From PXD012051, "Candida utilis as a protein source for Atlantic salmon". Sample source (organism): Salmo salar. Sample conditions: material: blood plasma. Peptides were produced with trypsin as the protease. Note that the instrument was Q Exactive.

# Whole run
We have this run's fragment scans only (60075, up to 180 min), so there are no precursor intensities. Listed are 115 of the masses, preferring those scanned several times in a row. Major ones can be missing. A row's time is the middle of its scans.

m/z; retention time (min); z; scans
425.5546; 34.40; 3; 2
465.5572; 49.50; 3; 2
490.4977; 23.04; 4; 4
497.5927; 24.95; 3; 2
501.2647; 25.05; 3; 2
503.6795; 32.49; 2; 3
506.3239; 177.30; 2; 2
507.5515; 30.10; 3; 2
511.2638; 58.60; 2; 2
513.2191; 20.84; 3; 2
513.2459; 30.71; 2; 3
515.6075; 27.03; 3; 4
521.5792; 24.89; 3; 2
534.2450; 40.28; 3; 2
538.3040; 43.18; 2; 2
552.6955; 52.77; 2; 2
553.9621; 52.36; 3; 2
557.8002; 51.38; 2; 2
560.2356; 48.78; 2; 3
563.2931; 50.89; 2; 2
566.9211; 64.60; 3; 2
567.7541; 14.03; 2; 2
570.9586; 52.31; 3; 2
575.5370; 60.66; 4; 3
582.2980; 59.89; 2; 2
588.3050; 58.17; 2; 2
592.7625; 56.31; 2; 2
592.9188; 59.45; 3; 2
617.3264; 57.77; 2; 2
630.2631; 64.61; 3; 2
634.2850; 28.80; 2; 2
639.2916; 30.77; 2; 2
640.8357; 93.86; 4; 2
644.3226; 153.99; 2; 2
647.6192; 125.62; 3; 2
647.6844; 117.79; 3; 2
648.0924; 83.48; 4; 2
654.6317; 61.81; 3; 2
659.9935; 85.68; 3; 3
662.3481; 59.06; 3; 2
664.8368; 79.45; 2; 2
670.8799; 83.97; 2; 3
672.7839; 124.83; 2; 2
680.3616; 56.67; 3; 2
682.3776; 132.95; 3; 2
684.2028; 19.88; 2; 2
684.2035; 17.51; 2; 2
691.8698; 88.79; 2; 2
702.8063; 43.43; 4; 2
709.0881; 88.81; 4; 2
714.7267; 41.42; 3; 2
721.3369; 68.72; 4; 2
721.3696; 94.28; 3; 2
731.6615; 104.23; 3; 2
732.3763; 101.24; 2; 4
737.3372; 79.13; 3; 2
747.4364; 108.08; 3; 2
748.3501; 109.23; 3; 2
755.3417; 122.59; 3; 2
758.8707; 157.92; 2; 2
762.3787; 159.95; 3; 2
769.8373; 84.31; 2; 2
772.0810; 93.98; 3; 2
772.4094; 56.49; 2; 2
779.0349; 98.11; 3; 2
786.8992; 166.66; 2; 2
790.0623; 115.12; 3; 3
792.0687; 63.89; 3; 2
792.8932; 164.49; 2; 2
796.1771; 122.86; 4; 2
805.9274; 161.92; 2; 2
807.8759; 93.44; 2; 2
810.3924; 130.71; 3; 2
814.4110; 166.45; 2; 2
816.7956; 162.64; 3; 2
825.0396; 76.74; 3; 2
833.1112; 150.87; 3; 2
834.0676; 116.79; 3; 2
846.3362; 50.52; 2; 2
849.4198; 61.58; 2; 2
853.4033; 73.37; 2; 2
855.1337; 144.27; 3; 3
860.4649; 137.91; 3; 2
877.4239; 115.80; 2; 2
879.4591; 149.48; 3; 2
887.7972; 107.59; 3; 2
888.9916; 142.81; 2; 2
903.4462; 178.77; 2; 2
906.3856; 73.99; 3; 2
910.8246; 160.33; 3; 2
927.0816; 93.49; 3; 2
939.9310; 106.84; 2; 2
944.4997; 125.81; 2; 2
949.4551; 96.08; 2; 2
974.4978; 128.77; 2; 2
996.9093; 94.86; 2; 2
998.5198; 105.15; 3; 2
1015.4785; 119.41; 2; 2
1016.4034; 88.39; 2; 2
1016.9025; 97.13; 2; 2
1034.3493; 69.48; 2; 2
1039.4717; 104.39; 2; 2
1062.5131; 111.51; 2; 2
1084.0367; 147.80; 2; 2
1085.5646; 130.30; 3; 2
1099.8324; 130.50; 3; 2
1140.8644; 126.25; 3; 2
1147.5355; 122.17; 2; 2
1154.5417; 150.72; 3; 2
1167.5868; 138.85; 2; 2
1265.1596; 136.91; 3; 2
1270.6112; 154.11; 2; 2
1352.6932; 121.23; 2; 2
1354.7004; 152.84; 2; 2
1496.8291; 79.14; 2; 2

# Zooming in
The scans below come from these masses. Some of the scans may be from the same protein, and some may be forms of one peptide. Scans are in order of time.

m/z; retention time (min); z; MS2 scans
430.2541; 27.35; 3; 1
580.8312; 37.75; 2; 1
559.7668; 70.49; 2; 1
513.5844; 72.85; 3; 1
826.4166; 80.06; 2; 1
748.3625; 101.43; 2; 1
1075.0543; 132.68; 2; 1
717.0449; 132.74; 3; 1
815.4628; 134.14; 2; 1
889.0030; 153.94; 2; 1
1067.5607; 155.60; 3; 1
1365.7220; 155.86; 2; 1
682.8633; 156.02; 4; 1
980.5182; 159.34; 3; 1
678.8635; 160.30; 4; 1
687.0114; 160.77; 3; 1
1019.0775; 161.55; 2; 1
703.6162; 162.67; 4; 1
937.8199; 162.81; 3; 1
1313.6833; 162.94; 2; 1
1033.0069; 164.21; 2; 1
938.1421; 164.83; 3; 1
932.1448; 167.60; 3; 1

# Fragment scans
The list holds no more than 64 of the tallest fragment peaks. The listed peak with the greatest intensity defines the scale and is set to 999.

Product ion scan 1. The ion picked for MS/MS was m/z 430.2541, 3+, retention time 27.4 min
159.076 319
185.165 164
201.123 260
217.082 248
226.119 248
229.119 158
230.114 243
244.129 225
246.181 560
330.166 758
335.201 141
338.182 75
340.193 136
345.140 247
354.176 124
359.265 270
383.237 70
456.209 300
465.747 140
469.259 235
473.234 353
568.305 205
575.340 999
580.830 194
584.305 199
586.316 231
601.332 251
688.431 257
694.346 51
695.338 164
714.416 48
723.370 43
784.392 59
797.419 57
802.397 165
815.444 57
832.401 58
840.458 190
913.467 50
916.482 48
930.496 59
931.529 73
Likeliest peptide: KTQDKITDIVK
Assignment confidence: 99%
Peaks accounted for:
159.076 319 n/a
185.165 164 n/a
201.123 260 int. DI-28
217.082 248 int. TD
226.119 248 n/a
229.119 158 int. DI
230.114 243 int. TQ
244.129 225 int. DK
246.181 560 y2
330.166 758 int. ITD
335.201 141 n/a
338.182 75 n/a
340.193 136 b3-18
345.140 247 int. TQD
354.176 124 n/a
359.265 270 y3
383.237 70 n/a
456.209 300 b4-17
465.747 140 b8(2+)
469.259 235 n/a
473.234 353 b4
568.305 205 n/a
575.340 999 y5
580.830 194 y10(2+)
584.305 199 b5-17
586.316 231 n/a
601.332 251 b5
688.431 257 y6
694.346 51 n/a
695.338 164 n/a
714.416 48 b6
723.370 43 n/a
784.392 59 n/a
797.419 57 n/a
802.397 165 n/a
815.444 57 n/a
832.401 58 n/a
840.458 190 n/a
913.467 50 b8-17
916.482 48 n/a
930.496 59 b8
931.529 73 n/a

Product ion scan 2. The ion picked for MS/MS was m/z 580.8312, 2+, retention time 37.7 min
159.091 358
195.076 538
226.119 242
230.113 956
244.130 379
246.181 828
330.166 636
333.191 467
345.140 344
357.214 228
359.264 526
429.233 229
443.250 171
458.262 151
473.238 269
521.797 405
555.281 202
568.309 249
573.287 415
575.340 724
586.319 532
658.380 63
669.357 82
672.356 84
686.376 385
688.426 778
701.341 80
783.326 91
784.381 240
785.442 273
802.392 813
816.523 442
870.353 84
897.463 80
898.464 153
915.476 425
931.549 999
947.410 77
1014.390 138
Relative to scan 1, this peptide measures about 128.09 Da lighter. The peaks in common include that scan's y2, y3, y5 and y6. Moved by the same mass: scan 1's b4 to 345.140 (b3 here), b5 to 473.238 (b4 here), b6 to 586.319 (b5 here), b8 to 802.392 (b7 here).
Likeliest peptide: TQDKITDIVK
Assignment confidence: 99%
Peaks accounted for:
159.091 358 n/a
195.076 538 n/a
226.119 242 n/a
230.113 956 b2
244.130 379 int. DK
246.181 828 y2
330.166 636 int. ITD
333.191 467 n/a
345.140 344 b3
357.214 228 int. DKI
359.264 526 y3
429.233 229 int. TDIV
443.250 171 int. ITDI
458.262 151 int. DKIT
473.238 269 b4
521.797 405 y9-17(2+)
555.281 202 n/a
568.309 249 b5-18
573.287 415 n/a
575.340 724 y5
586.319 532 b5
658.380 63 n/a
669.357 82 b6-18
672.356 84 n/a
686.376 385 n/a
688.426 778 y6
701.341 80 n/a
783.326 91 n/a
784.381 240 b7-18
785.442 273 n/a
802.392 813 b7
816.523 442 y7
870.353 84 n/a
897.463 80 b8-18
898.464 153 b8-17
915.476 425 b8
931.549 999 y8
947.410 77 n/a
1014.390 138 n/a

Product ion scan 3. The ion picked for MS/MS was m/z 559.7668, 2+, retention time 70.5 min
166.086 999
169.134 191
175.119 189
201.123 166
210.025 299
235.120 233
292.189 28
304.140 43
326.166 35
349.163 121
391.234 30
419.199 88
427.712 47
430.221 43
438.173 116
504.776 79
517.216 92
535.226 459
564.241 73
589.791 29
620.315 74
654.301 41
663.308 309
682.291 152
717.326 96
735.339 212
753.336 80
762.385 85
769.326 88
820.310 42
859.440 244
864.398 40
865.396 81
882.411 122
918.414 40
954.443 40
Likeliest peptide: LSPHNADFAF
Assignment confidence: 99%
Peaks accounted for:
166.086 999 y1
169.134 191 n/a
175.119 189 n/a
201.123 166 b2
210.025 299 n/a
235.120 233 n/a
292.189 28 n/a
304.140 43 n/a
326.166 35 n/a
349.163 121 int. PHN
391.234 30 n/a
419.199 88 n/a
427.712 47 n/a
430.221 43 n/a
438.173 116 int. HNAD
504.776 79 n/a
517.216 92 n/a
535.226 459 int. PHNAD
564.241 73 n/a
589.791 29 n/a
620.315 74 b6
654.301 41 n/a
663.308 309 n/a
682.291 152 int. PHNADF
717.326 96 b7-18
735.339 212 b7
753.336 80 n/a
762.385 85 n/a
769.326 88 n/a
820.310 42 n/a
859.440 244 n/a
864.398 40 b8-18
865.396 81 n/a
882.411 122 b8
918.414 40 y8
954.443 40 n/a

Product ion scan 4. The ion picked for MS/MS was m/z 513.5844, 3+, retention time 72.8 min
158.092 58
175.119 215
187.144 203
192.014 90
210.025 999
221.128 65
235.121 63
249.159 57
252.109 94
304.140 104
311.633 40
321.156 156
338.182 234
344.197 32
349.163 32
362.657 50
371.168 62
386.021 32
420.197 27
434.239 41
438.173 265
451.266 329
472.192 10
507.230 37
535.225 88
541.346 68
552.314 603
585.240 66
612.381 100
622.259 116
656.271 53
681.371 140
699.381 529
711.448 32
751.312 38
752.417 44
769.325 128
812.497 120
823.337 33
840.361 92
Likeliest peptide: SPHNADFAFTLYR
Assignment confidence: 99%
Peaks accounted for:
158.092 58 y1-17
175.119 215 y1
187.144 203 n/a
192.014 90 n/a
210.025 999 n/a
221.128 65 n/a
235.121 63 n/a
249.159 57 n/a
252.109 94 int. HN
304.140 104 b3-18
311.633 40 b6(2+)
321.156 156 y2-17
338.182 234 y2
344.197 32 n/a
349.163 32 int. PHN
362.657 50 n/a
371.168 62 n/a
386.021 32 n/a
420.197 27 int. PHNA
434.239 41 y3-17
438.173 265 int. HNAD
451.266 329 y3
472.192 10 n/a
507.230 37 b5
535.225 88 int. PHNAD
541.346 68 n/a
552.314 603 y4
585.240 66 n/a
612.381 100 n/a
622.259 116 b6
656.271 53 n/a
681.371 140 y5-18
699.381 529 y5
711.448 32 n/a
751.312 38 b7-18
752.417 44 n/a
769.325 128 b7
812.497 120 n/a
823.337 33 b8-17
840.361 92 b8

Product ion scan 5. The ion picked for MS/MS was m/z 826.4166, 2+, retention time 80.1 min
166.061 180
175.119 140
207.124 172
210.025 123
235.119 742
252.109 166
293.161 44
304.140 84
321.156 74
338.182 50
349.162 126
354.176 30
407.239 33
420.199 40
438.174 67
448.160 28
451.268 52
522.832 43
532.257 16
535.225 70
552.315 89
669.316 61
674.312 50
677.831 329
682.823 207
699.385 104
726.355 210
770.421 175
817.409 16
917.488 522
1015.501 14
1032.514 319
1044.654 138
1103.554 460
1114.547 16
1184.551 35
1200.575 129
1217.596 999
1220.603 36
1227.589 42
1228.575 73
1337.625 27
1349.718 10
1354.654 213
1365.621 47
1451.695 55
Against scan 4, this peptide measures about 113.09 Da heavier. The peaks in common include scan 4's y1, y2, y3, y4 and y5.
Likeliest peptide: LSPHNADFAFTLYR
Assignment confidence: 99%
Peaks accounted for:
166.061 180 n/a
175.119 140 y1
207.124 172 int. PH-28
210.025 123 n/a
235.119 742 int. PH
252.109 166 int. HN
293.161 44 n/a
304.140 84 n/a
321.156 74 y2-17
338.182 50 y2
349.162 126 int. PHN
354.176 30 n/a
407.239 33 n/a
420.199 40 int. PHNA
438.174 67 int. HNAD
448.160 28 n/a
451.268 52 y3
522.832 43 n/a
532.257 16 b5-17
535.225 70 int. PHNAD
552.315 89 y4
669.316 61 y11-17(2+)
674.312 50 n/a
677.831 329 y11(2+)
682.823 207 n/a
699.385 104 y5
726.355 210 y12(2+)
770.421 175 y6
817.409 16 parent-18(2+)
917.488 522 y7
1015.501 14 n/a
1032.514 319 y8
1044.654 138 n/a
1103.554 460 y9
1114.547 16 n/a
1184.551 35 n/a
1200.575 129 y10-17
1217.596 999 y10
1220.603 36 n/a
1227.589 42 n/a
1228.575 73 n/a
1337.625 27 y11-17
1349.718 10 n/a
1354.654 213 y11
1365.621 47 n/a
1451.695 55 y12

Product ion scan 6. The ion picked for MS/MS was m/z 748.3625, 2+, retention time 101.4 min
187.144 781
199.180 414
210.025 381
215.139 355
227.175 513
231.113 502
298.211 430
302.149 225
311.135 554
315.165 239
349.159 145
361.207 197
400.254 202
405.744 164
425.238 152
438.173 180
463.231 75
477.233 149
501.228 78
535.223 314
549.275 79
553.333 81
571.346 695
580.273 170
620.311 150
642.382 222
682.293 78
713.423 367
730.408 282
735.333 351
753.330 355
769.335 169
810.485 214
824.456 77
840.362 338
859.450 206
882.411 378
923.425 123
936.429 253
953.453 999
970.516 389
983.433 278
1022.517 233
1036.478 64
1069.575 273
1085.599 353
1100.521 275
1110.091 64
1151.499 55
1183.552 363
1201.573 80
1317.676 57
Relative to scan 3, this peptide measures about 377.19 Da heavier. Shared peaks include scan 3's b6, b7 and b8.
Likeliest peptide: LSPHNADFAFTLY
Assignment confidence: 99%
Peaks accounted for:
187.144 781 n/a
199.180 414 n/a
210.025 381 n/a
215.139 355 n/a
227.175 513 n/a
231.113 502 n/a
298.211 430 n/a
302.149 225 b6-17(2+)
311.135 554 n/a
315.165 239 n/a
349.159 145 n/a
361.207 197 n/a
400.254 202 n/a
405.744 164 n/a
425.238 152 n/a
438.173 180 int. HNAD
463.231 75 n/a
477.233 149 b9(2+)
501.228 78 n/a
535.223 314 int. PHNAD
549.275 79 b5
553.333 81 n/a
571.346 695 n/a
580.273 170 n/a
620.311 150 b6
642.382 222 n/a
682.293 78 int. PHNADF
713.423 367 n/a
730.408 282 n/a
735.333 351 b7
753.330 355 n/a
769.335 169 n/a
810.485 214 n/a
824.456 77 n/a
840.362 338 n/a
859.450 206 n/a
882.411 378 b8
923.425 123 n/a
936.429 253 b9-17
953.453 999 b9
970.516 389 n/a
983.433 278 n/a
1022.517 233 n/a
1036.478 64 n/a
1069.575 273 n/a
1085.599 353 n/a
1100.521 275 b10
1110.091 64 n/a
1151.499 55 n/a
1183.552 363 b11-18
1201.573 80 b11
1317.676 57 n/a

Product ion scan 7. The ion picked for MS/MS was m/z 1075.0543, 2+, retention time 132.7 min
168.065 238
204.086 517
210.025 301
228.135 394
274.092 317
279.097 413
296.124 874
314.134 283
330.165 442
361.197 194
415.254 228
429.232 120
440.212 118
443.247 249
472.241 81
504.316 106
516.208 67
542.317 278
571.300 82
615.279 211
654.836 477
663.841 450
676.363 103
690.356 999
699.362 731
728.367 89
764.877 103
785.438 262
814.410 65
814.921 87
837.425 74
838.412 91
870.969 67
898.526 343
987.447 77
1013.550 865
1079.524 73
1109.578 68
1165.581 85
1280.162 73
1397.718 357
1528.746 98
Likeliest peptide: ITDIVKDLDPDTAMVLINY
Assignment confidence: 99%
Peaks accounted for:
168.065 238 n/a
204.086 517 n/a
210.025 301 n/a
228.135 394 int. IN
274.092 317 n/a
279.097 413 y2-17
296.124 874 y2
314.134 283 int. PDT
330.165 442 b3
361.197 194 n/a
415.254 228 a4
429.232 120 int. TDIV
440.212 118 n/a
443.247 249 b4
472.241 81 int. KDLD
504.316 106 n/a
516.208 67 int. PDTAM
542.317 278 b5
571.300 82 n/a
615.279 211 int. PDTAMV
654.836 477 b12-18(2+)
663.841 450 b12(2+)
676.363 103 n/a
690.356 999 b13-18(2+)
699.362 731 b13(2+)
728.367 89 n/a
764.877 103 b14(2+)
785.438 262 b7
814.410 65 b15(2+)
814.921 87 n/a
837.425 74 n/a
838.412 91 n/a
870.969 67 b16(2+)
898.526 343 b8
987.447 77 n/a
1013.550 865 b9
1079.524 73 n/a
1109.578 68 n/a
1165.581 85 n/a
1280.162 73 n/a
1397.718 357 b13
1528.746 98 b14

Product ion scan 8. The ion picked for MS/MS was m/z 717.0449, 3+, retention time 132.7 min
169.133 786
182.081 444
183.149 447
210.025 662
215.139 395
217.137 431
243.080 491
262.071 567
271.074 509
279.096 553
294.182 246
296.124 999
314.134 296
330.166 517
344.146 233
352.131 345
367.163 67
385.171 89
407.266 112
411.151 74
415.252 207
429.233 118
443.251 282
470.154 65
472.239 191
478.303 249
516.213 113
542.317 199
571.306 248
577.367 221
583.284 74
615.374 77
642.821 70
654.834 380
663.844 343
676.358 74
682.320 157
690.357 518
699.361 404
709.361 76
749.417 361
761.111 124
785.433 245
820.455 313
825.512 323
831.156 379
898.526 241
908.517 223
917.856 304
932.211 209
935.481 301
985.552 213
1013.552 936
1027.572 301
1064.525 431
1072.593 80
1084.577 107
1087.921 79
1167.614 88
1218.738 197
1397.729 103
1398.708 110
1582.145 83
Same neutral mass as scan 7, in a different charge state and at about the same time. Recurring here: scan 7's b5, b7, b8, b9, b12(2+), b13, b13(2+) and y2.
Likeliest peptide: ITDIVKDLDPDTAMVLINY
Assignment confidence: 99%
Peaks accounted for:
169.133 786 n/a
182.081 444 y1
183.149 447 n/a
210.025 662 n/a
215.139 395 b2
217.137 431 n/a
243.080 491 n/a
262.071 567 n/a
271.074 509 n/a
279.096 553 y2-17
294.182 246 n/a
296.124 999 y2
314.134 296 int. PDT
330.166 517 b3
344.146 233 int. DLD
352.131 345 n/a
367.163 67 n/a
385.171 89 int. PDTA
407.266 112 n/a
411.151 74 n/a
415.252 207 a4
429.233 118 int. TDIV
443.251 282 b4
470.154 65 n/a
472.239 191 int. KDLD
478.303 249 n/a
516.213 113 int. PDTAM
542.317 199 b5
571.306 248 n/a
577.367 221 n/a
583.284 74 n/a
615.374 77 n/a
642.821 70 n/a
654.834 380 b12-18(2+)
663.844 343 b12(2+)
676.358 74 n/a
682.320 157 n/a
690.357 518 b13-18(2+)
699.361 404 b13(2+)
709.361 76 n/a
749.417 361 n/a
761.111 124 n/a
785.433 245 b7
820.455 313 n/a
825.512 323 n/a
831.156 379 n/a
898.526 241 b8
908.517 223 n/a
917.856 304 n/a
932.211 209 n/a
935.481 301 n/a
985.552 213 a9
1013.552 936 b9
1027.572 301 n/a
1064.525 431 n/a
1072.593 80 n/a
1084.577 107 n/a
1087.921 79 n/a
1167.614 88 n/a
1218.738 197 n/a
1397.729 103 b13
1398.708 110 n/a
1582.145 83 n/a

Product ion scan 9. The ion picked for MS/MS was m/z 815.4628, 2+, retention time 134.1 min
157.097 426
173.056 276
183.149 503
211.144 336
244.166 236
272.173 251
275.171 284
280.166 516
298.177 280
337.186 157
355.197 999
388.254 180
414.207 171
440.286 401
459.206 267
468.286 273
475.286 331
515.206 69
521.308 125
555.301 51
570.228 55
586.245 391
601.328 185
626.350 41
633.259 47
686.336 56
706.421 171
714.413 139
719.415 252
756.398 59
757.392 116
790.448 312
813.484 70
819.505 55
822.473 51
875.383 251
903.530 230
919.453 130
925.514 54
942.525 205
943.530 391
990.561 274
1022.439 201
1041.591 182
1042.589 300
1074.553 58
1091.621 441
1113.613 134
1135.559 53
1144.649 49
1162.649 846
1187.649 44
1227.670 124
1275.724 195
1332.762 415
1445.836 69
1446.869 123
Likeliest peptide: SPLGIATSLAMLSLGAK
Assignment confidence: 99%
Peaks accounted for:
157.097 426 a2
173.056 276 n/a
183.149 503 int. PL-28
211.144 336 int. PL
244.166 236 n/a
272.173 251 n/a
275.171 284 y3
280.166 516 b3-18
298.177 280 b3
337.186 157 b4-18
355.197 999 b4
388.254 180 y4
414.207 171 n/a
440.286 401 a5
459.206 267 n/a
468.286 273 b5
475.286 331 y5
515.206 69 n/a
521.308 125 b6-18
555.301 51 n/a
570.228 55 n/a
586.245 391 n/a
601.328 185 n/a
626.350 41 n/a
633.259 47 n/a
686.336 56 n/a
706.421 171 n/a
714.413 139 y15-18(2+)
719.415 252 y7
756.398 59 n/a
757.392 116 n/a
790.448 312 y8
813.484 70 n/a
819.505 55 n/a
822.473 51 b9-18
875.383 251 n/a
903.530 230 y9
919.453 130 n/a
925.514 54 n/a
942.525 205 n/a
943.530 391 n/a
990.561 274 y10
1022.439 201 n/a
1041.591 182 n/a
1042.589 300 n/a
1074.553 58 n/a
1091.621 441 y11
1113.613 134 n/a
1135.559 53 n/a
1144.649 49 y12-18
1162.649 846 y12
1187.649 44 n/a
1227.670 124 n/a
1275.724 195 y13
1332.762 415 y14
1445.836 69 y15
1446.869 123 n/a

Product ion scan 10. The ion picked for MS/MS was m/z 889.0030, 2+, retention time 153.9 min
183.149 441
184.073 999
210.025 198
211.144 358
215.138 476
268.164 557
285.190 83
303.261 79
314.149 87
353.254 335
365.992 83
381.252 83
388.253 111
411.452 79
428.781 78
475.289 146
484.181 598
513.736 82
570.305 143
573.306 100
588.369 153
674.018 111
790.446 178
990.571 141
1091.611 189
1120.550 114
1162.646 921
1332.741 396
Against scan 9, this peptide measures about 147.08 Da heavier. The peaks in common include scan 9's y4, y5, y8, y10, y11, y12 and y14.
Likeliest peptide: FSPLGIATSLAMLSLGAK
Assignment confidence: 90%
Peaks accounted for:
183.149 441 n/a
184.073 999 n/a
210.025 198 n/a
211.144 358 n/a
215.138 476 n/a
268.164 557 int. PLG
285.190 83 n/a
303.261 79 n/a
314.149 87 b3-18
353.254 335 n/a
365.992 83 n/a
381.252 83 n/a
388.253 111 y4
411.452 79 n/a
428.781 78 n/a
475.289 146 y5
484.181 598 n/a
513.736 82 n/a
570.305 143 n/a
573.306 100 y12-17(2+)
588.369 153 y6
674.018 111 n/a
790.446 178 y8
990.571 141 y10
1091.611 189 y11
1120.550 114 n/a
1162.646 921 y12
1332.741 396 y14

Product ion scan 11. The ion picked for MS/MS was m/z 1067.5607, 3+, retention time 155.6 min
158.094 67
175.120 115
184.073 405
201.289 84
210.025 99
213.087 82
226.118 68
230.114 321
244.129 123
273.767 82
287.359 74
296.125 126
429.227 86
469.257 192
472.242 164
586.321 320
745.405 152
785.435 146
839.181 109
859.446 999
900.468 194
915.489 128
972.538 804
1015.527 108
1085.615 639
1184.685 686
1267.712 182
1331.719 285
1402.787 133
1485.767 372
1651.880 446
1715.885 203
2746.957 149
Compared with scan 2, the neutral mass is about 2040.01 Da heavier. Shared peaks include scan 2's b2, b5 and b8.
Likeliest peptide: TQDKITDIVKDLDPDTAM(+15.99)VLINYIFFR
Assignment confidence: 90%
Peaks accounted for:
158.094 67 y1-17
175.120 115 y1
184.073 405 n/a
201.289 84 n/a
210.025 99 n/a
213.087 82 b2-17
226.118 68 n/a
230.114 321 b2
244.129 123 int. DK
273.767 82 n/a
287.359 74 n/a
296.125 126 n/a
429.227 86 n/a
469.257 192 y3
472.242 164 int. KDLD
586.321 320 b5
745.405 152 y5
785.435 146 n/a
839.181 109 n/a
859.446 999 y6
900.468 194 n/a
915.489 128 b8
972.538 804 y7
1015.527 108 n/a
1085.615 639 y8
1184.685 686 y9
1267.712 182 n/a
1331.719 285 y10
1402.787 133 n/a
1485.767 372 n/a
1651.880 446 y14-64
1715.885 203 y14
2746.957 149 n/a

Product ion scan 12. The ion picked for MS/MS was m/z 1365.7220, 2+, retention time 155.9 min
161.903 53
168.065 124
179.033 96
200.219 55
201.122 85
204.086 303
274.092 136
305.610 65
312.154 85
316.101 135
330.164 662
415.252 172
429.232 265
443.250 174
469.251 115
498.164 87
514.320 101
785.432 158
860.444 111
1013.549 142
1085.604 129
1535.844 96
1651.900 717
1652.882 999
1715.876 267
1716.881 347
Likeliest peptide: ITDIVKDLDPDTAM(+15.99)VLINYIFFR selected as M+2
Assignment confidence: 85%
Peaks accounted for:
161.903 53 n/a
168.065 124 n/a
179.033 96 n/a
200.219 55 n/a
201.122 85 n/a
204.086 303 n/a
274.092 136 n/a
305.610 65 n/a
312.154 85 b3-18
316.101 135 n/a
330.164 662 b3
415.252 172 a4
429.232 265 int. TDIV
443.250 174 b4
469.251 115 y3
498.164 87 n/a
514.320 101 n/a
785.432 158 b7
860.444 111 n/a
1013.549 142 b9
1085.604 129 y8
1535.844 96 n/a
1651.900 717 n/a
1652.882 999 n/a
1715.876 267 y14
1716.881 347 y14 M+1

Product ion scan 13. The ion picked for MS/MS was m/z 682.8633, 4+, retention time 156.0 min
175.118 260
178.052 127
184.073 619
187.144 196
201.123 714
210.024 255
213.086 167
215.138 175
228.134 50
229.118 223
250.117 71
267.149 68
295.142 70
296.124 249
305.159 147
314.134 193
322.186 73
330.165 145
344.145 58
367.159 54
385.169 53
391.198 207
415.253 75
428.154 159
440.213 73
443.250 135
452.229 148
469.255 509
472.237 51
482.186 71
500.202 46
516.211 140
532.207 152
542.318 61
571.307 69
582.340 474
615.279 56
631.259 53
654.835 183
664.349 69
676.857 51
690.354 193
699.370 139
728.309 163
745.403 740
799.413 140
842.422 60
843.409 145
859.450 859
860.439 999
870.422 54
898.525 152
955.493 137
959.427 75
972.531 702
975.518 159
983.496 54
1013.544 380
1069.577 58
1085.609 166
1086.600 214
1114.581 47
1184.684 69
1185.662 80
Against scan 11, this peptide measures about 472.24 Da lighter. Recurring here: scan 11's y1, y3, y5, y6, y7, y8 and y9. Moved by the same mass: that scan's b8 to 443.250 (b4 here).
Likeliest peptide: ITDIVKDLDPDTAM(+15.99)VLINYIFFR
Assignment confidence: 99%
Peaks accounted for:
175.118 260 y1
178.052 127 n/a
184.073 619 n/a
187.144 196 a2
201.123 714 int. DI-28
210.024 255 n/a
213.086 167 int. DP
215.138 175 b2
228.134 50 int. IN
229.118 223 int. DI
250.117 71 n/a
267.149 68 int. FF-28
295.142 70 int. FF
296.124 249 int. PDT-18
305.159 147 y2-17
314.134 193 int. PDT
322.186 73 y2
330.165 145 b3
344.145 58 int. DLD
367.159 54 n/a
385.169 53 int. PDTA
391.198 207 int. INY
415.253 75 a4
428.154 159 n/a
440.213 73 n/a
443.250 135 b4
452.229 148 y3-17
469.255 509 y3
472.237 51 int. KDLD
482.186 71 n/a
500.202 46 n/a
516.211 140 n/a
532.207 152 int. PDTAM(+15.99)
542.318 61 b5
571.307 69 n/a
582.340 474 y4
615.279 56 n/a
631.259 53 n/a
654.835 183 b12-18(2+)
664.349 69 n/a
676.857 51 n/a
690.354 193 b13-18(2+)
699.370 139 b13(2+)
728.309 163 n/a
745.403 740 y5
799.413 140 n/a
842.422 60 y6-17
843.409 145 n/a
859.450 859 y6
860.439 999 n/a
870.422 54 n/a
898.525 152 b8
955.493 137 y7-17
959.427 75 n/a
972.531 702 y7
975.518 159 n/a
983.496 54 n/a
1013.544 380 b9
1069.577 58 n/a
1085.609 166 y8
1086.600 214 n/a
1114.581 47 n/a
1184.684 69 y9
1185.662 80 n/a

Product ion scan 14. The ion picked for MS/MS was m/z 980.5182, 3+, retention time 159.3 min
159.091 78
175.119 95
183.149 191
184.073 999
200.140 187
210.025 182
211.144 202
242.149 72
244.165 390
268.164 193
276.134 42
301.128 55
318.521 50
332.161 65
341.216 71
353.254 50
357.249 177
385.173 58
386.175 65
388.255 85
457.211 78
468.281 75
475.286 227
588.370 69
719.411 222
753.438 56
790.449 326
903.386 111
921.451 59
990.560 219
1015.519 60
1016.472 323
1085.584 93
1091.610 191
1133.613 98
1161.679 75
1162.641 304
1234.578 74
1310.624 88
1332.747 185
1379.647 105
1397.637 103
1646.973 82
Compared with scan 10, this peptide measures about 1162.54 Da heavier. Shared peaks include that scan's y4, y5, y6, y8, y10, y11, y12 and y14.
Likeliest peptide: KANTENMNIFFSPLGIATSLAMLSLGAK
Assignment confidence: 99%
Peaks accounted for:
159.091 78 n/a
175.119 95 n/a
183.149 191 int. PL-28
184.073 999 n/a
200.140 187 b2
210.025 182 n/a
211.144 202 int. PL
242.149 72 int. GIA
244.165 390 n/a
268.164 193 int. PLG
276.134 42 n/a
301.128 55 n/a
318.521 50 n/a
332.161 65 int. FSP
341.216 71 n/a
353.254 50 n/a
357.249 177 n/a
385.173 58 n/a
386.175 65 b7-18(2+)
388.255 85 y4
457.211 78 n/a
468.281 75 n/a
475.286 227 y5
588.370 69 y6
719.411 222 y7
753.438 56 n/a
790.449 326 y8
903.386 111 b8
921.451 59 n/a
990.560 219 y10
1015.519 60 n/a
1016.472 323 b9
1085.584 93 n/a
1091.610 191 y11
1133.613 98 n/a
1161.679 75 n/a
1162.641 304 y12
1234.578 74 n/a
1310.624 88 b11
1332.747 185 y14
1379.647 105 b12-18
1397.637 103 b12
1646.973 82 n/a

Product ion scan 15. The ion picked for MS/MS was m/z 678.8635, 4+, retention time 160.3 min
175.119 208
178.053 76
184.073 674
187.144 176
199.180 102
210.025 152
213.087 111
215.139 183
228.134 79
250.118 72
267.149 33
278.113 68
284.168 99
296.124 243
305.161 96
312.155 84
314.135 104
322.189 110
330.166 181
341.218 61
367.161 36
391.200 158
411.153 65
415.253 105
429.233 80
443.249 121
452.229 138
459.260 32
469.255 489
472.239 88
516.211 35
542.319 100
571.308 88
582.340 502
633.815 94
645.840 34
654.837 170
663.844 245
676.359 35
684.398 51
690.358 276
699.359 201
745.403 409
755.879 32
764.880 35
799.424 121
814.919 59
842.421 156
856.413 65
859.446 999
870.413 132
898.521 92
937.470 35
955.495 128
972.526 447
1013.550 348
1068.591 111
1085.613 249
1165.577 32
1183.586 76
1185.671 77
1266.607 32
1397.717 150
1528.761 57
Relative to scan 13, this peptide measures about 16.00 Da lighter. The peaks in common include that scan's y1, y2, y3, y4, y5, y6, y7 and y8.
Likeliest peptide: ITDIVKDLDPDTAMVLINYIFFR
Assignment confidence: 99%
Peaks accounted for:
175.119 208 y1
178.053 76 n/a
184.073 674 n/a
187.144 176 a2
199.180 102 n/a
210.025 152 n/a
213.087 111 int. DP
215.139 183 b2
228.134 79 int. IN
250.118 72 int. NY-28
267.149 33 n/a
278.113 68 int. NY
284.168 99 n/a
296.124 243 int. PDT-18
305.161 96 y2-17
312.155 84 b3-18
314.135 104 int. PDT
322.189 110 y2
330.166 181 b3
341.218 61 int. LIN
367.161 36 n/a
391.200 158 int. INY
411.153 65 n/a
415.253 105 a4
429.233 80 int. TDIV
443.249 121 b4
452.229 138 y3-17
459.260 32 n/a
469.255 489 y3
472.239 88 int. KDLD
516.211 35 int. PDTAM
542.319 100 b5
571.308 88 n/a
582.340 502 y4
633.815 94 n/a
645.840 34 n/a
654.837 170 b12-18(2+)
663.844 245 b12(2+)
676.359 35 n/a
684.398 51 n/a
690.358 276 b13-18(2+)
699.359 201 b13(2+)
745.403 409 y5
755.879 32 b14-18(2+)
764.880 35 b14(2+)
799.424 121 n/a
814.919 59 n/a
842.421 156 y6-17
856.413 65 n/a
859.446 999 y6
870.413 132 n/a
898.521 92 b8
937.470 35 n/a
955.495 128 y7-17
972.526 447 y7
1013.550 348 b9
1068.591 111 y8-17
1085.613 249 y8
1165.577 32 n/a
1183.586 76 n/a
1185.671 77 n/a
1266.607 32 n/a
1397.717 150 b13
1528.761 57 b14

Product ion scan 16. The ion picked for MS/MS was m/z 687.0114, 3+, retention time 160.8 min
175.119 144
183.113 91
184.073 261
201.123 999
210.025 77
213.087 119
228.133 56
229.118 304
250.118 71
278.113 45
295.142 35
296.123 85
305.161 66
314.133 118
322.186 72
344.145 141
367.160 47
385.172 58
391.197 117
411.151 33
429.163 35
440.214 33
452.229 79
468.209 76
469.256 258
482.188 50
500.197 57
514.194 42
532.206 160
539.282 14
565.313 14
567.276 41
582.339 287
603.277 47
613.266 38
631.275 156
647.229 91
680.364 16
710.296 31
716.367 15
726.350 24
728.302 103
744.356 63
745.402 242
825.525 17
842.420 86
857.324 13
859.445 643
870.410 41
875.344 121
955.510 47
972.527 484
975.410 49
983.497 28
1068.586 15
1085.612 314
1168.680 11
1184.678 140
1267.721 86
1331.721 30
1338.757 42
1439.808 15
Relative to scan 13, this peptide measures about 669.41 Da lighter. The peaks in common include scan 13's y2, y3, y4, y5, y6, y7, y8 and y9. Moved by the same mass: scan 13's b8 to 229.118 (b2 here).
Likeliest peptide: DLDPDTAM(+15.99)VLINYIFFR
Assignment confidence: 99%
Peaks accounted for:
175.119 144 y1
183.113 91 n/a
184.073 261 n/a
201.123 999 a2
210.025 77 n/a
213.087 119 int. DP
228.133 56 int. IN
229.118 304 b2
250.118 71 int. NY-28
278.113 45 int. NY
295.142 35 int. FF
296.123 85 int. PDT-18
305.161 66 y2-17
314.133 118 int. PDT
322.186 72 y2
344.145 141 b3
367.160 47 n/a
385.172 58 int. PDTA
391.197 117 int. INY
411.151 33 n/a
429.163 35 int. DPDT
440.214 33 n/a
452.229 79 y3-17
468.209 76 n/a
469.256 258 y3
482.188 50 n/a
500.197 57 n/a
514.194 42 n/a
532.206 160 int. PDTAM(+15.99)
539.282 14 n/a
565.313 14 y4-17
567.276 41 n/a
582.339 287 y4
603.277 47 n/a
613.266 38 n/a
631.275 156 int. PDTAM(+15.99)V
647.229 91 n/a
680.364 16 n/a
710.296 31 b7-18
716.367 15 n/a
726.350 24 n/a
728.302 103 b7
744.356 63 n/a
745.402 242 y5
825.525 17 n/a
842.420 86 y6-17
857.324 13 n/a
859.445 643 y6
870.410 41 n/a
875.344 121 b8
955.510 47 y7-17
972.527 484 y7
975.410 49 n/a
983.497 28 n/a
1068.586 15 y8-17
1085.612 314 y8
1168.680 11 n/a
1184.678 140 y9
1267.721 86 y10-64
1331.721 30 y10
1338.757 42 y11-64
1439.808 15 y12-64

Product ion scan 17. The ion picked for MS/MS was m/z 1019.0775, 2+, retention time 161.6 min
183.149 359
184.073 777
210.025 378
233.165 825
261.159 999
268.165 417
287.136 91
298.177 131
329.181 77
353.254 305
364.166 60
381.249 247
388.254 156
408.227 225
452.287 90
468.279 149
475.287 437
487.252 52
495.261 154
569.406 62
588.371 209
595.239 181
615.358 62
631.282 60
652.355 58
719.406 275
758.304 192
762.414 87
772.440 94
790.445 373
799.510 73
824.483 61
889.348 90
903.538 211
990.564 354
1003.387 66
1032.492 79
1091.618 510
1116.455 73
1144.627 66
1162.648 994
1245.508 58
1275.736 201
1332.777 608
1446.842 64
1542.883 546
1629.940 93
Compared with scan 10, this peptide measures about 260.15 Da heavier. The peaks in common include that scan's y4, y5, y6, y8, y10, y11 and y12.
Likeliest peptide: IFFSPLGIATSLAMLSLGAK
Assignment confidence: 99%
Peaks accounted for:
183.149 359 n/a
184.073 777 n/a
210.025 378 n/a
233.165 825 a2
261.159 999 b2
268.165 417 int. PLG
287.136 91 n/a
298.177 131 int. SPL
329.181 77 int. SLGA
353.254 305 n/a
364.166 60 n/a
381.249 247 int. PLGI
388.254 156 y4
408.227 225 b3
452.287 90 int. PLGIA
468.279 149 n/a
475.287 437 y5
487.252 52 n/a
495.261 154 b4
569.406 62 n/a
588.371 209 y6
595.239 181 n/a
615.358 62 n/a
631.282 60 n/a
652.355 58 n/a
719.406 275 y7
758.304 192 n/a
762.414 87 b7
772.440 94 y8-18
790.445 373 y8
799.510 73 n/a
824.483 61 n/a
889.348 90 n/a
903.538 211 y9
990.564 354 y10
1003.387 66 n/a
1032.492 79 n/a
1091.618 510 y11
1116.455 73 n/a
1144.627 66 y12-18
1162.648 994 y12
1245.508 58 n/a
1275.736 201 y13
1332.777 608 y14
1446.842 64 n/a
1542.883 546 y16
1629.940 93 y17

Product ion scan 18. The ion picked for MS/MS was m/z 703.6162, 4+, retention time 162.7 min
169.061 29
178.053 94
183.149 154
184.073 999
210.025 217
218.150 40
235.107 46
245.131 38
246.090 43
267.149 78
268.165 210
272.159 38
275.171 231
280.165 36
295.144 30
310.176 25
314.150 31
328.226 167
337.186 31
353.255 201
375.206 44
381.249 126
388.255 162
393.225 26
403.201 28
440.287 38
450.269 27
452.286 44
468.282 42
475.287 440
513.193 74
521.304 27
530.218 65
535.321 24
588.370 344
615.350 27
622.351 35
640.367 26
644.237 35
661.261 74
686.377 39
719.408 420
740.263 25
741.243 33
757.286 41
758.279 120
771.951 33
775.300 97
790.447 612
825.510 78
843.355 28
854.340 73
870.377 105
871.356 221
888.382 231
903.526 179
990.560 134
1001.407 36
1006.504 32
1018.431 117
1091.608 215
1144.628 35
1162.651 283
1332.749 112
Relative to scan 14, the neutral mass is about 128.10 Da lighter. Shared peaks include that scan's y5, y6, y7, y8, y10, y11, y12 and y14. Moved by the same mass: that scan's b8 to 775.300 (b7 here), b9 to 888.382 (b8 here).
Likeliest peptide: ANTENMNIFFSPLGIATSLAMLSLGAK
Assignment confidence: 99%
Peaks accounted for:
169.061 29 b2-17
178.053 94 n/a
183.149 154 n/a
184.073 999 n/a
210.025 217 n/a
218.150 40 y2
235.107 46 int. FS
245.131 38 int. ML
246.090 43 int. NM
267.149 78 int. FF-28
268.165 210 int. PLG
272.159 38 int. SLA
275.171 231 y3
280.165 36 n/a
295.144 30 int. FF
310.176 25 n/a
314.150 31 n/a
328.226 167 n/a
337.186 31 n/a
353.255 201 n/a
375.206 44 n/a
381.249 126 int. PLGI
388.255 162 y4
393.225 26 n/a
403.201 28 int. SLAM
440.287 38 n/a
450.269 27 n/a
452.286 44 int. PLGIA
468.282 42 n/a
475.287 440 y5
513.193 74 b5-17
521.304 27 n/a
530.218 65 b5
535.321 24 n/a
588.370 344 y6
615.350 27 n/a
622.351 35 n/a
640.367 26 n/a
644.237 35 b6-17
661.261 74 b6
686.377 39 n/a
719.408 420 y7
740.263 25 n/a
741.243 33 n/a
757.286 41 b7-18
758.279 120 b7-17
771.951 33 y16(2+)
775.300 97 b7
790.447 612 y8
825.510 78 n/a
843.355 28 n/a
854.340 73 n/a
870.377 105 b8-18
871.356 221 b8-17
888.382 231 b8
903.526 179 y9
990.560 134 y10
1001.407 36 n/a
1006.504 32 n/a
1018.431 117 b9-17
1091.608 215 y11
1144.628 35 y12-18
1162.651 283 y12
1332.749 112 y14

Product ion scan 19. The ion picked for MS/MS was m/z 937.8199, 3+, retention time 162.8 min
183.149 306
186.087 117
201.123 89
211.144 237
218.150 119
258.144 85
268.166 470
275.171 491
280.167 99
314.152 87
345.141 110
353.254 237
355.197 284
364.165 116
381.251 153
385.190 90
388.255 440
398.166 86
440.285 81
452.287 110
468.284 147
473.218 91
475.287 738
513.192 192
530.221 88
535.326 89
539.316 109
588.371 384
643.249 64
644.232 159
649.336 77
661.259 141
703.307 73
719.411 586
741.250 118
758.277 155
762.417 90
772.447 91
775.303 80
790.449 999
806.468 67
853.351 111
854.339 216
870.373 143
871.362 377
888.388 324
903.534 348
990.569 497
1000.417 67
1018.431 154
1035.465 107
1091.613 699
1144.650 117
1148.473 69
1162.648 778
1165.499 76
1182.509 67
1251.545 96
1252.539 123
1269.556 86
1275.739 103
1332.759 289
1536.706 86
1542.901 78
Same neutral mass as scan 18, in a different charge state and at about the same time. Recurring here: that scan's y6, y7, y8, y9, y10, y11, y12 and y14.
Likeliest peptide: ANTENMNIFFSPLGIATSLAMLSLGAK
Assignment confidence: 99%
Peaks accounted for:
183.149 306 int. PL-28
186.087 117 b2
201.123 89 y2-17
211.144 237 int. PL
218.150 119 y2
258.144 85 y3-17
268.166 470 int. PLG
275.171 491 y3
280.167 99 n/a
314.152 87 n/a
345.141 110 int. NTE
353.254 237 n/a
355.197 284 int. SPLG
364.165 116 n/a
381.251 153 int. PLGI
385.190 90 n/a
388.255 440 y4
398.166 86 b4-18
440.285 81 n/a
452.287 110 int. PLGIA
468.284 147 n/a
473.218 91 int. NMNI
475.287 738 y5
513.192 192 b5-17
530.221 88 b5
535.326 89 n/a
539.316 109 n/a
588.371 384 y6
643.249 64 b6-18
644.232 159 b6-17
649.336 77 n/a
661.259 141 b6
703.307 73 n/a
719.411 586 y7
741.250 118 n/a
758.277 155 b7-17
762.417 90 n/a
772.447 91 n/a
775.303 80 b7
790.449 999 y8
806.468 67 n/a
853.351 111 n/a
854.339 216 n/a
870.373 143 b8-18
871.362 377 b8-17
888.388 324 b8
903.534 348 y9
990.569 497 y10
1000.417 67 n/a
1018.431 154 b9-17
1035.465 107 b9
1091.613 699 y11
1144.650 117 n/a
1148.473 69 n/a
1162.648 778 y12
1165.499 76 b10-17
1182.509 67 n/a
1251.545 96 b11-18
1252.539 123 b11-17
1269.556 86 b11
1275.739 103 y13
1332.759 289 y14
1536.706 86 b14
1542.901 78 y16

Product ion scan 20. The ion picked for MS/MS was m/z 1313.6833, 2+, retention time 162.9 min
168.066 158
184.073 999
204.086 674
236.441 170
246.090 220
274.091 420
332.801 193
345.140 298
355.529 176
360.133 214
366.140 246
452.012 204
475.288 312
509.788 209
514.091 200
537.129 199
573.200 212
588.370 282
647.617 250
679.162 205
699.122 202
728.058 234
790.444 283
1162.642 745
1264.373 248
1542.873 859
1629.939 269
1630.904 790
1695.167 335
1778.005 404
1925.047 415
Compared with scan 18, the neutral mass is about 185.08 Da lighter. The peaks in common include that scan's y5, y6, y8 and y12. Shifted by that mass: that scan's b5 to 345.140 (b3 here).
Likeliest peptide: TENMNIFFSPLGIATSLAMLSLGAK
Assignment confidence: 90%
Peaks accounted for:
168.066 158 n/a
184.073 999 n/a
204.086 674 n/a
236.441 170 n/a
246.090 220 n/a
274.091 420 n/a
332.801 193 n/a
345.140 298 b3
355.529 176 n/a
360.133 214 int. NMN
366.140 246 n/a
452.012 204 n/a
475.288 312 y5
509.788 209 n/a
514.091 200 n/a
537.129 199 n/a
573.200 212 b5-17
588.370 282 y6
647.617 250 n/a
679.162 205 n/a
699.122 202 n/a
728.058 234 n/a
790.444 283 y8
1162.642 745 y12
1264.373 248 n/a
1542.873 859 y16
1629.939 269 y17
1630.904 790 n/a
1695.167 335 n/a
1778.005 404 n/a
1925.047 415 n/a

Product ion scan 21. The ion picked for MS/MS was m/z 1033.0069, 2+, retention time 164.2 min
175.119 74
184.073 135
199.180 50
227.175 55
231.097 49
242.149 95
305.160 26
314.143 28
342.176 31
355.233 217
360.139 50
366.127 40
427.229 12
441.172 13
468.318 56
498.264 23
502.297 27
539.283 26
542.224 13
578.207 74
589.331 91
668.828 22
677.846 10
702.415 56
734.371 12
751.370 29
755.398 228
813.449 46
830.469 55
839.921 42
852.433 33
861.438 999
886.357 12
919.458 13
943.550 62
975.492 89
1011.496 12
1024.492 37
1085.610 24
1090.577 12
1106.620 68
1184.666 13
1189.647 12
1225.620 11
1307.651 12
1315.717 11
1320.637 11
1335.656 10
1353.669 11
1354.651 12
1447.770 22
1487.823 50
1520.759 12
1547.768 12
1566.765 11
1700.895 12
Likeliest peptide: DLDPDTAMVLINYIFFR + a sodium ion in place of a proton (+21.982 Da) (site open)
Assignment confidence: 40%
Peaks accounted for:
175.119 74 y1
184.073 135 n/a
199.180 50 n/a
227.175 55 n/a
231.097 49 n/a
242.149 95 n/a
305.160 26 y2-17
314.143 28 n/a
342.176 31 n/a
355.233 217 n/a
360.139 50 n/a
366.127 40 b3
427.229 12 n/a
441.172 13 n/a
468.318 56 n/a
498.264 23 n/a
502.297 27 n/a
539.283 26 n/a
542.224 13 n/a
578.207 74 b5
589.331 91 n/a
668.828 22 n/a
677.846 10 n/a
702.415 56 n/a
734.371 12 n/a
751.370 29 n/a
755.398 228 n/a
813.449 46 n/a
830.469 55 n/a
839.921 42 n/a
852.433 33 n/a
861.438 999 n/a
886.357 12 n/a
919.458 13 n/a
943.550 62 n/a
975.492 89 n/a
1011.496 12 n/a
1024.492 37 parent-17(2+)
1085.610 24 y8
1090.577 12 n/a
1106.620 68 n/a
1184.666 13 y9
1189.647 12 n/a
1225.620 11 n/a
1307.651 12 n/a
1315.717 11 y10
1320.637 11 b12
1335.656 10 n/a
1353.669 11 n/a
1354.651 12 n/a
1447.770 22 n/a
1487.823 50 y12
1520.759 12 n/a
1547.768 12 n/a
1566.765 11 n/a
1700.895 12 n/a

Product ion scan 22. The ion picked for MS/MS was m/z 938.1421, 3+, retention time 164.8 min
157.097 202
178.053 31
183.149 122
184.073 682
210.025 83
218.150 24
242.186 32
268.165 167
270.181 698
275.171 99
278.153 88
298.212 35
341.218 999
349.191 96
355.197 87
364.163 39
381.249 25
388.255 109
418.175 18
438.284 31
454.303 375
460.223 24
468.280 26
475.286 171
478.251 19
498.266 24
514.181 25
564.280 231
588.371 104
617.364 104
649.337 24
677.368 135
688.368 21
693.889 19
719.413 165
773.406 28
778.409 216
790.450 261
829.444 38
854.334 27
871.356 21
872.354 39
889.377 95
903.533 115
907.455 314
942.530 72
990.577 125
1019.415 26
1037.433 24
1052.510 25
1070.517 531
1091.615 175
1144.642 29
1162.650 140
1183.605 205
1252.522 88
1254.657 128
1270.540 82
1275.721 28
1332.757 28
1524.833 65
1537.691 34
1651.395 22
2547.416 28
Relative to scan 19, this peptide measures about 0.97 Da heavier. The peaks in common include that scan's y6, y7, y8, y9, y11, y12, y13 and y14. Shifted by that mass: scan 19's b11 to 1270.540, b14 to 1537.691.
Likeliest peptide: AN(+0.98)TENMNIFFSPLGIATSLAMLSLGAK
Assignment confidence: 60%
Alternative assignments: ANTEN(+0.98)MNIFFSPLGIATSLAMLSLGAK 30%; ANTENMN(+0.98)IFFSPLGIATSLAMLSLGAK 5%
Peaks accounted for under the best match:
157.097 202 n/a
178.053 31 n/a
183.149 122 n/a
184.073 682 n/a
210.025 83 n/a
218.150 24 y2
242.186 32 n/a
268.165 167 int. PLG
270.181 698 n/a
275.171 99 y3
278.153 88 n/a
298.212 35 n/a
341.218 999 n/a
349.191 96 n/a
355.197 87 int. SPLG
364.163 39 n/a
381.249 25 int. PLGI
388.255 109 y4
418.175 18 n/a
438.284 31 n/a
454.303 375 n/a
460.223 24 n/a
468.280 26 n/a
475.286 171 y5
478.251 19 n/a
498.266 24 n/a
514.181 25 b5-17
564.280 231 n/a
588.371 104 y6
617.364 104 n/a
649.337 24 n/a
677.368 135 n/a
688.368 21 n/a
693.889 19 n/a
719.413 165 y7
773.406 28 n/a
778.409 216 n/a
790.450 261 y8
829.444 38 n/a
854.334 27 n/a
871.356 21 b8-18
872.354 39 b8-17
889.377 95 b8
903.533 115 y9
907.455 314 n/a
942.530 72 n/a
990.577 125 n/a
1019.415 26 b9-17
1037.433 24 n/a
1052.510 25 n/a
1070.517 531 n/a
1091.615 175 y11
1144.642 29 y12-18
1162.650 140 y12
1183.605 205 n/a
1252.522 88 b11-18
1254.657 128 y24-17(2+)
1270.540 82 b11
1275.721 28 y13
1332.757 28 y14
1524.833 65 n/a
1537.691 34 b14
1651.395 22 n/a
2547.416 28 n/a

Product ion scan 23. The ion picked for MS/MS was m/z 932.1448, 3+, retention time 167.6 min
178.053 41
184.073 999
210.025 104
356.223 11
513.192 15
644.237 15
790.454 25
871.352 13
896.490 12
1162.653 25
Likeliest peptide: AN(-17.03)TENMNIFFSPLGIATSLAMLSLGAK
Assignment confidence: 15%
Alternative assignments: ANTEN(-17.03)MNIFFSPLGIATSLAMLSLGAK 15%
Peaks accounted for under the best match:
178.053 41 n/a
184.073 999 n/a
210.025 104 n/a
356.223 11 n/a
513.192 15 b5
644.237 15 b6
790.454 25 y8
871.352 13 b8
896.490 12 n/a
1162.653 25 y12

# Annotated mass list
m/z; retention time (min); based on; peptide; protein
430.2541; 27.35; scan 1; KTQDKITDIVK; Alpha-1-antitrypsin homolog (A0A1S3SAE4)
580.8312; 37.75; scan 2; TQDKITDIVK; Alpha-1-antitrypsin homolog (A0A1S3SAE4)
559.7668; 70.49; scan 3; LSPHNADFAF; Alpha-1-antitrypsin homolog (A0A1S3SAE4)
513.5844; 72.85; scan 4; SPHNADFAFTLYR; Alpha-1-antitrypsin homolog (A0A1S3SAE4)
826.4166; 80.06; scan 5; LSPHNADFAFTLYR; Alpha-1-antitrypsin homolog (A0A1S3SAE4)
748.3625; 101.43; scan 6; LSPHNADFAFTLY; Alpha-1-antitrypsin homolog (A0A1S3SAE4)
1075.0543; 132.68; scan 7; ITDIVKDLDPDTAMVLINY; Alpha-1-antitrypsin homolog (A0A1S3SAE4)
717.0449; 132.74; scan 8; ITDIVKDLDPDTAMVLINY; Alpha-1-antitrypsin homolog (A0A1S3SAE4)
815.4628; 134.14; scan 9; SPLGIATSLAMLSLGAK; Alpha-1-antitrypsin homolog (A0A1S3SAE4)
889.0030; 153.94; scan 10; FSPLGIATSLAMLSLGAK; Alpha-1-antitrypsin homolog (A0A1S3SAE4)
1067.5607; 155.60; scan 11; TQDKITDIVKDLDPDTAM(+15.99)VLINYIFFR; Alpha-1-antitrypsin homolog (A0A1S3SAE4)
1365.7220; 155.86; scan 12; ITDIVKDLDPDTAM(+15.99)VLINYIFFR selected as M+2; Alpha-1-antitrypsin homolog (A0A1S3SAE4)
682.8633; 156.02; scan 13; ITDIVKDLDPDTAM(+15.99)VLINYIFFR; Alpha-1-antitrypsin homolog (A0A1S3SAE4)
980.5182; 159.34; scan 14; KANTENMNIFFSPLGIATSLAMLSLGAK; Alpha-1-antitrypsin homolog (A0A1S3SAE4)
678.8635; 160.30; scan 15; ITDIVKDLDPDTAMVLINYIFFR; Alpha-1-antitrypsin homolog (A0A1S3SAE4)
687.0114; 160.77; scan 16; DLDPDTAM(+15.99)VLINYIFFR; Alpha-1-antitrypsin homolog (A0A1S3SAE4)
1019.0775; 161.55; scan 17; IFFSPLGIATSLAMLSLGAK; Alpha-1-antitrypsin homolog (A0A1S3SAE4)
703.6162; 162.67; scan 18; ANTENMNIFFSPLGIATSLAMLSLGAK; Alpha-1-antitrypsin homolog (A0A1S3SAE4)
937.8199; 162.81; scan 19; ANTENMNIFFSPLGIATSLAMLSLGAK; Alpha-1-antitrypsin homolog (A0A1S3SAE4)
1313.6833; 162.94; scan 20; TENMNIFFSPLGIATSLAMLSLGAK; Alpha-1-antitrypsin homolog (A0A1S3SAE4)
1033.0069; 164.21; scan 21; DLDPDTAMVLINYIFFR and a sodium ion in place of a proton (+21.982 Da), position not fixed by the fragments (only a guess); Alpha-1-antitrypsin homolog (A0A1S3SAE4), if the peptide is right
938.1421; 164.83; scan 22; AN(+0.98)TENMNIFFSPLGIATSLAMLSLGAK (site uncertain); Alpha-1-antitrypsin homolog (A0A1S3SAE4)
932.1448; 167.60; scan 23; AN(-17.03)TENMNIFFSPLGIATSLAMLSLGAK (only a guess); Alpha-1-antitrypsin homolog (A0A1S3SAE4), if the peptide is right

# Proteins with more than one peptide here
- Scans 1, 2, 3, 4, 5, 6, 7, 8, 9, 10, 11, 12, 13, 14, 15, 16, 17, 18, 19, 20 and 22: 16 peptides of Alpha-1-antitrypsin homolog (LOC106608112, A0A1S3SAE4). These scans cover residues 59-72, 76-103 and 196-223 of its 426 residues. Scans 21 and 23 may belong here too.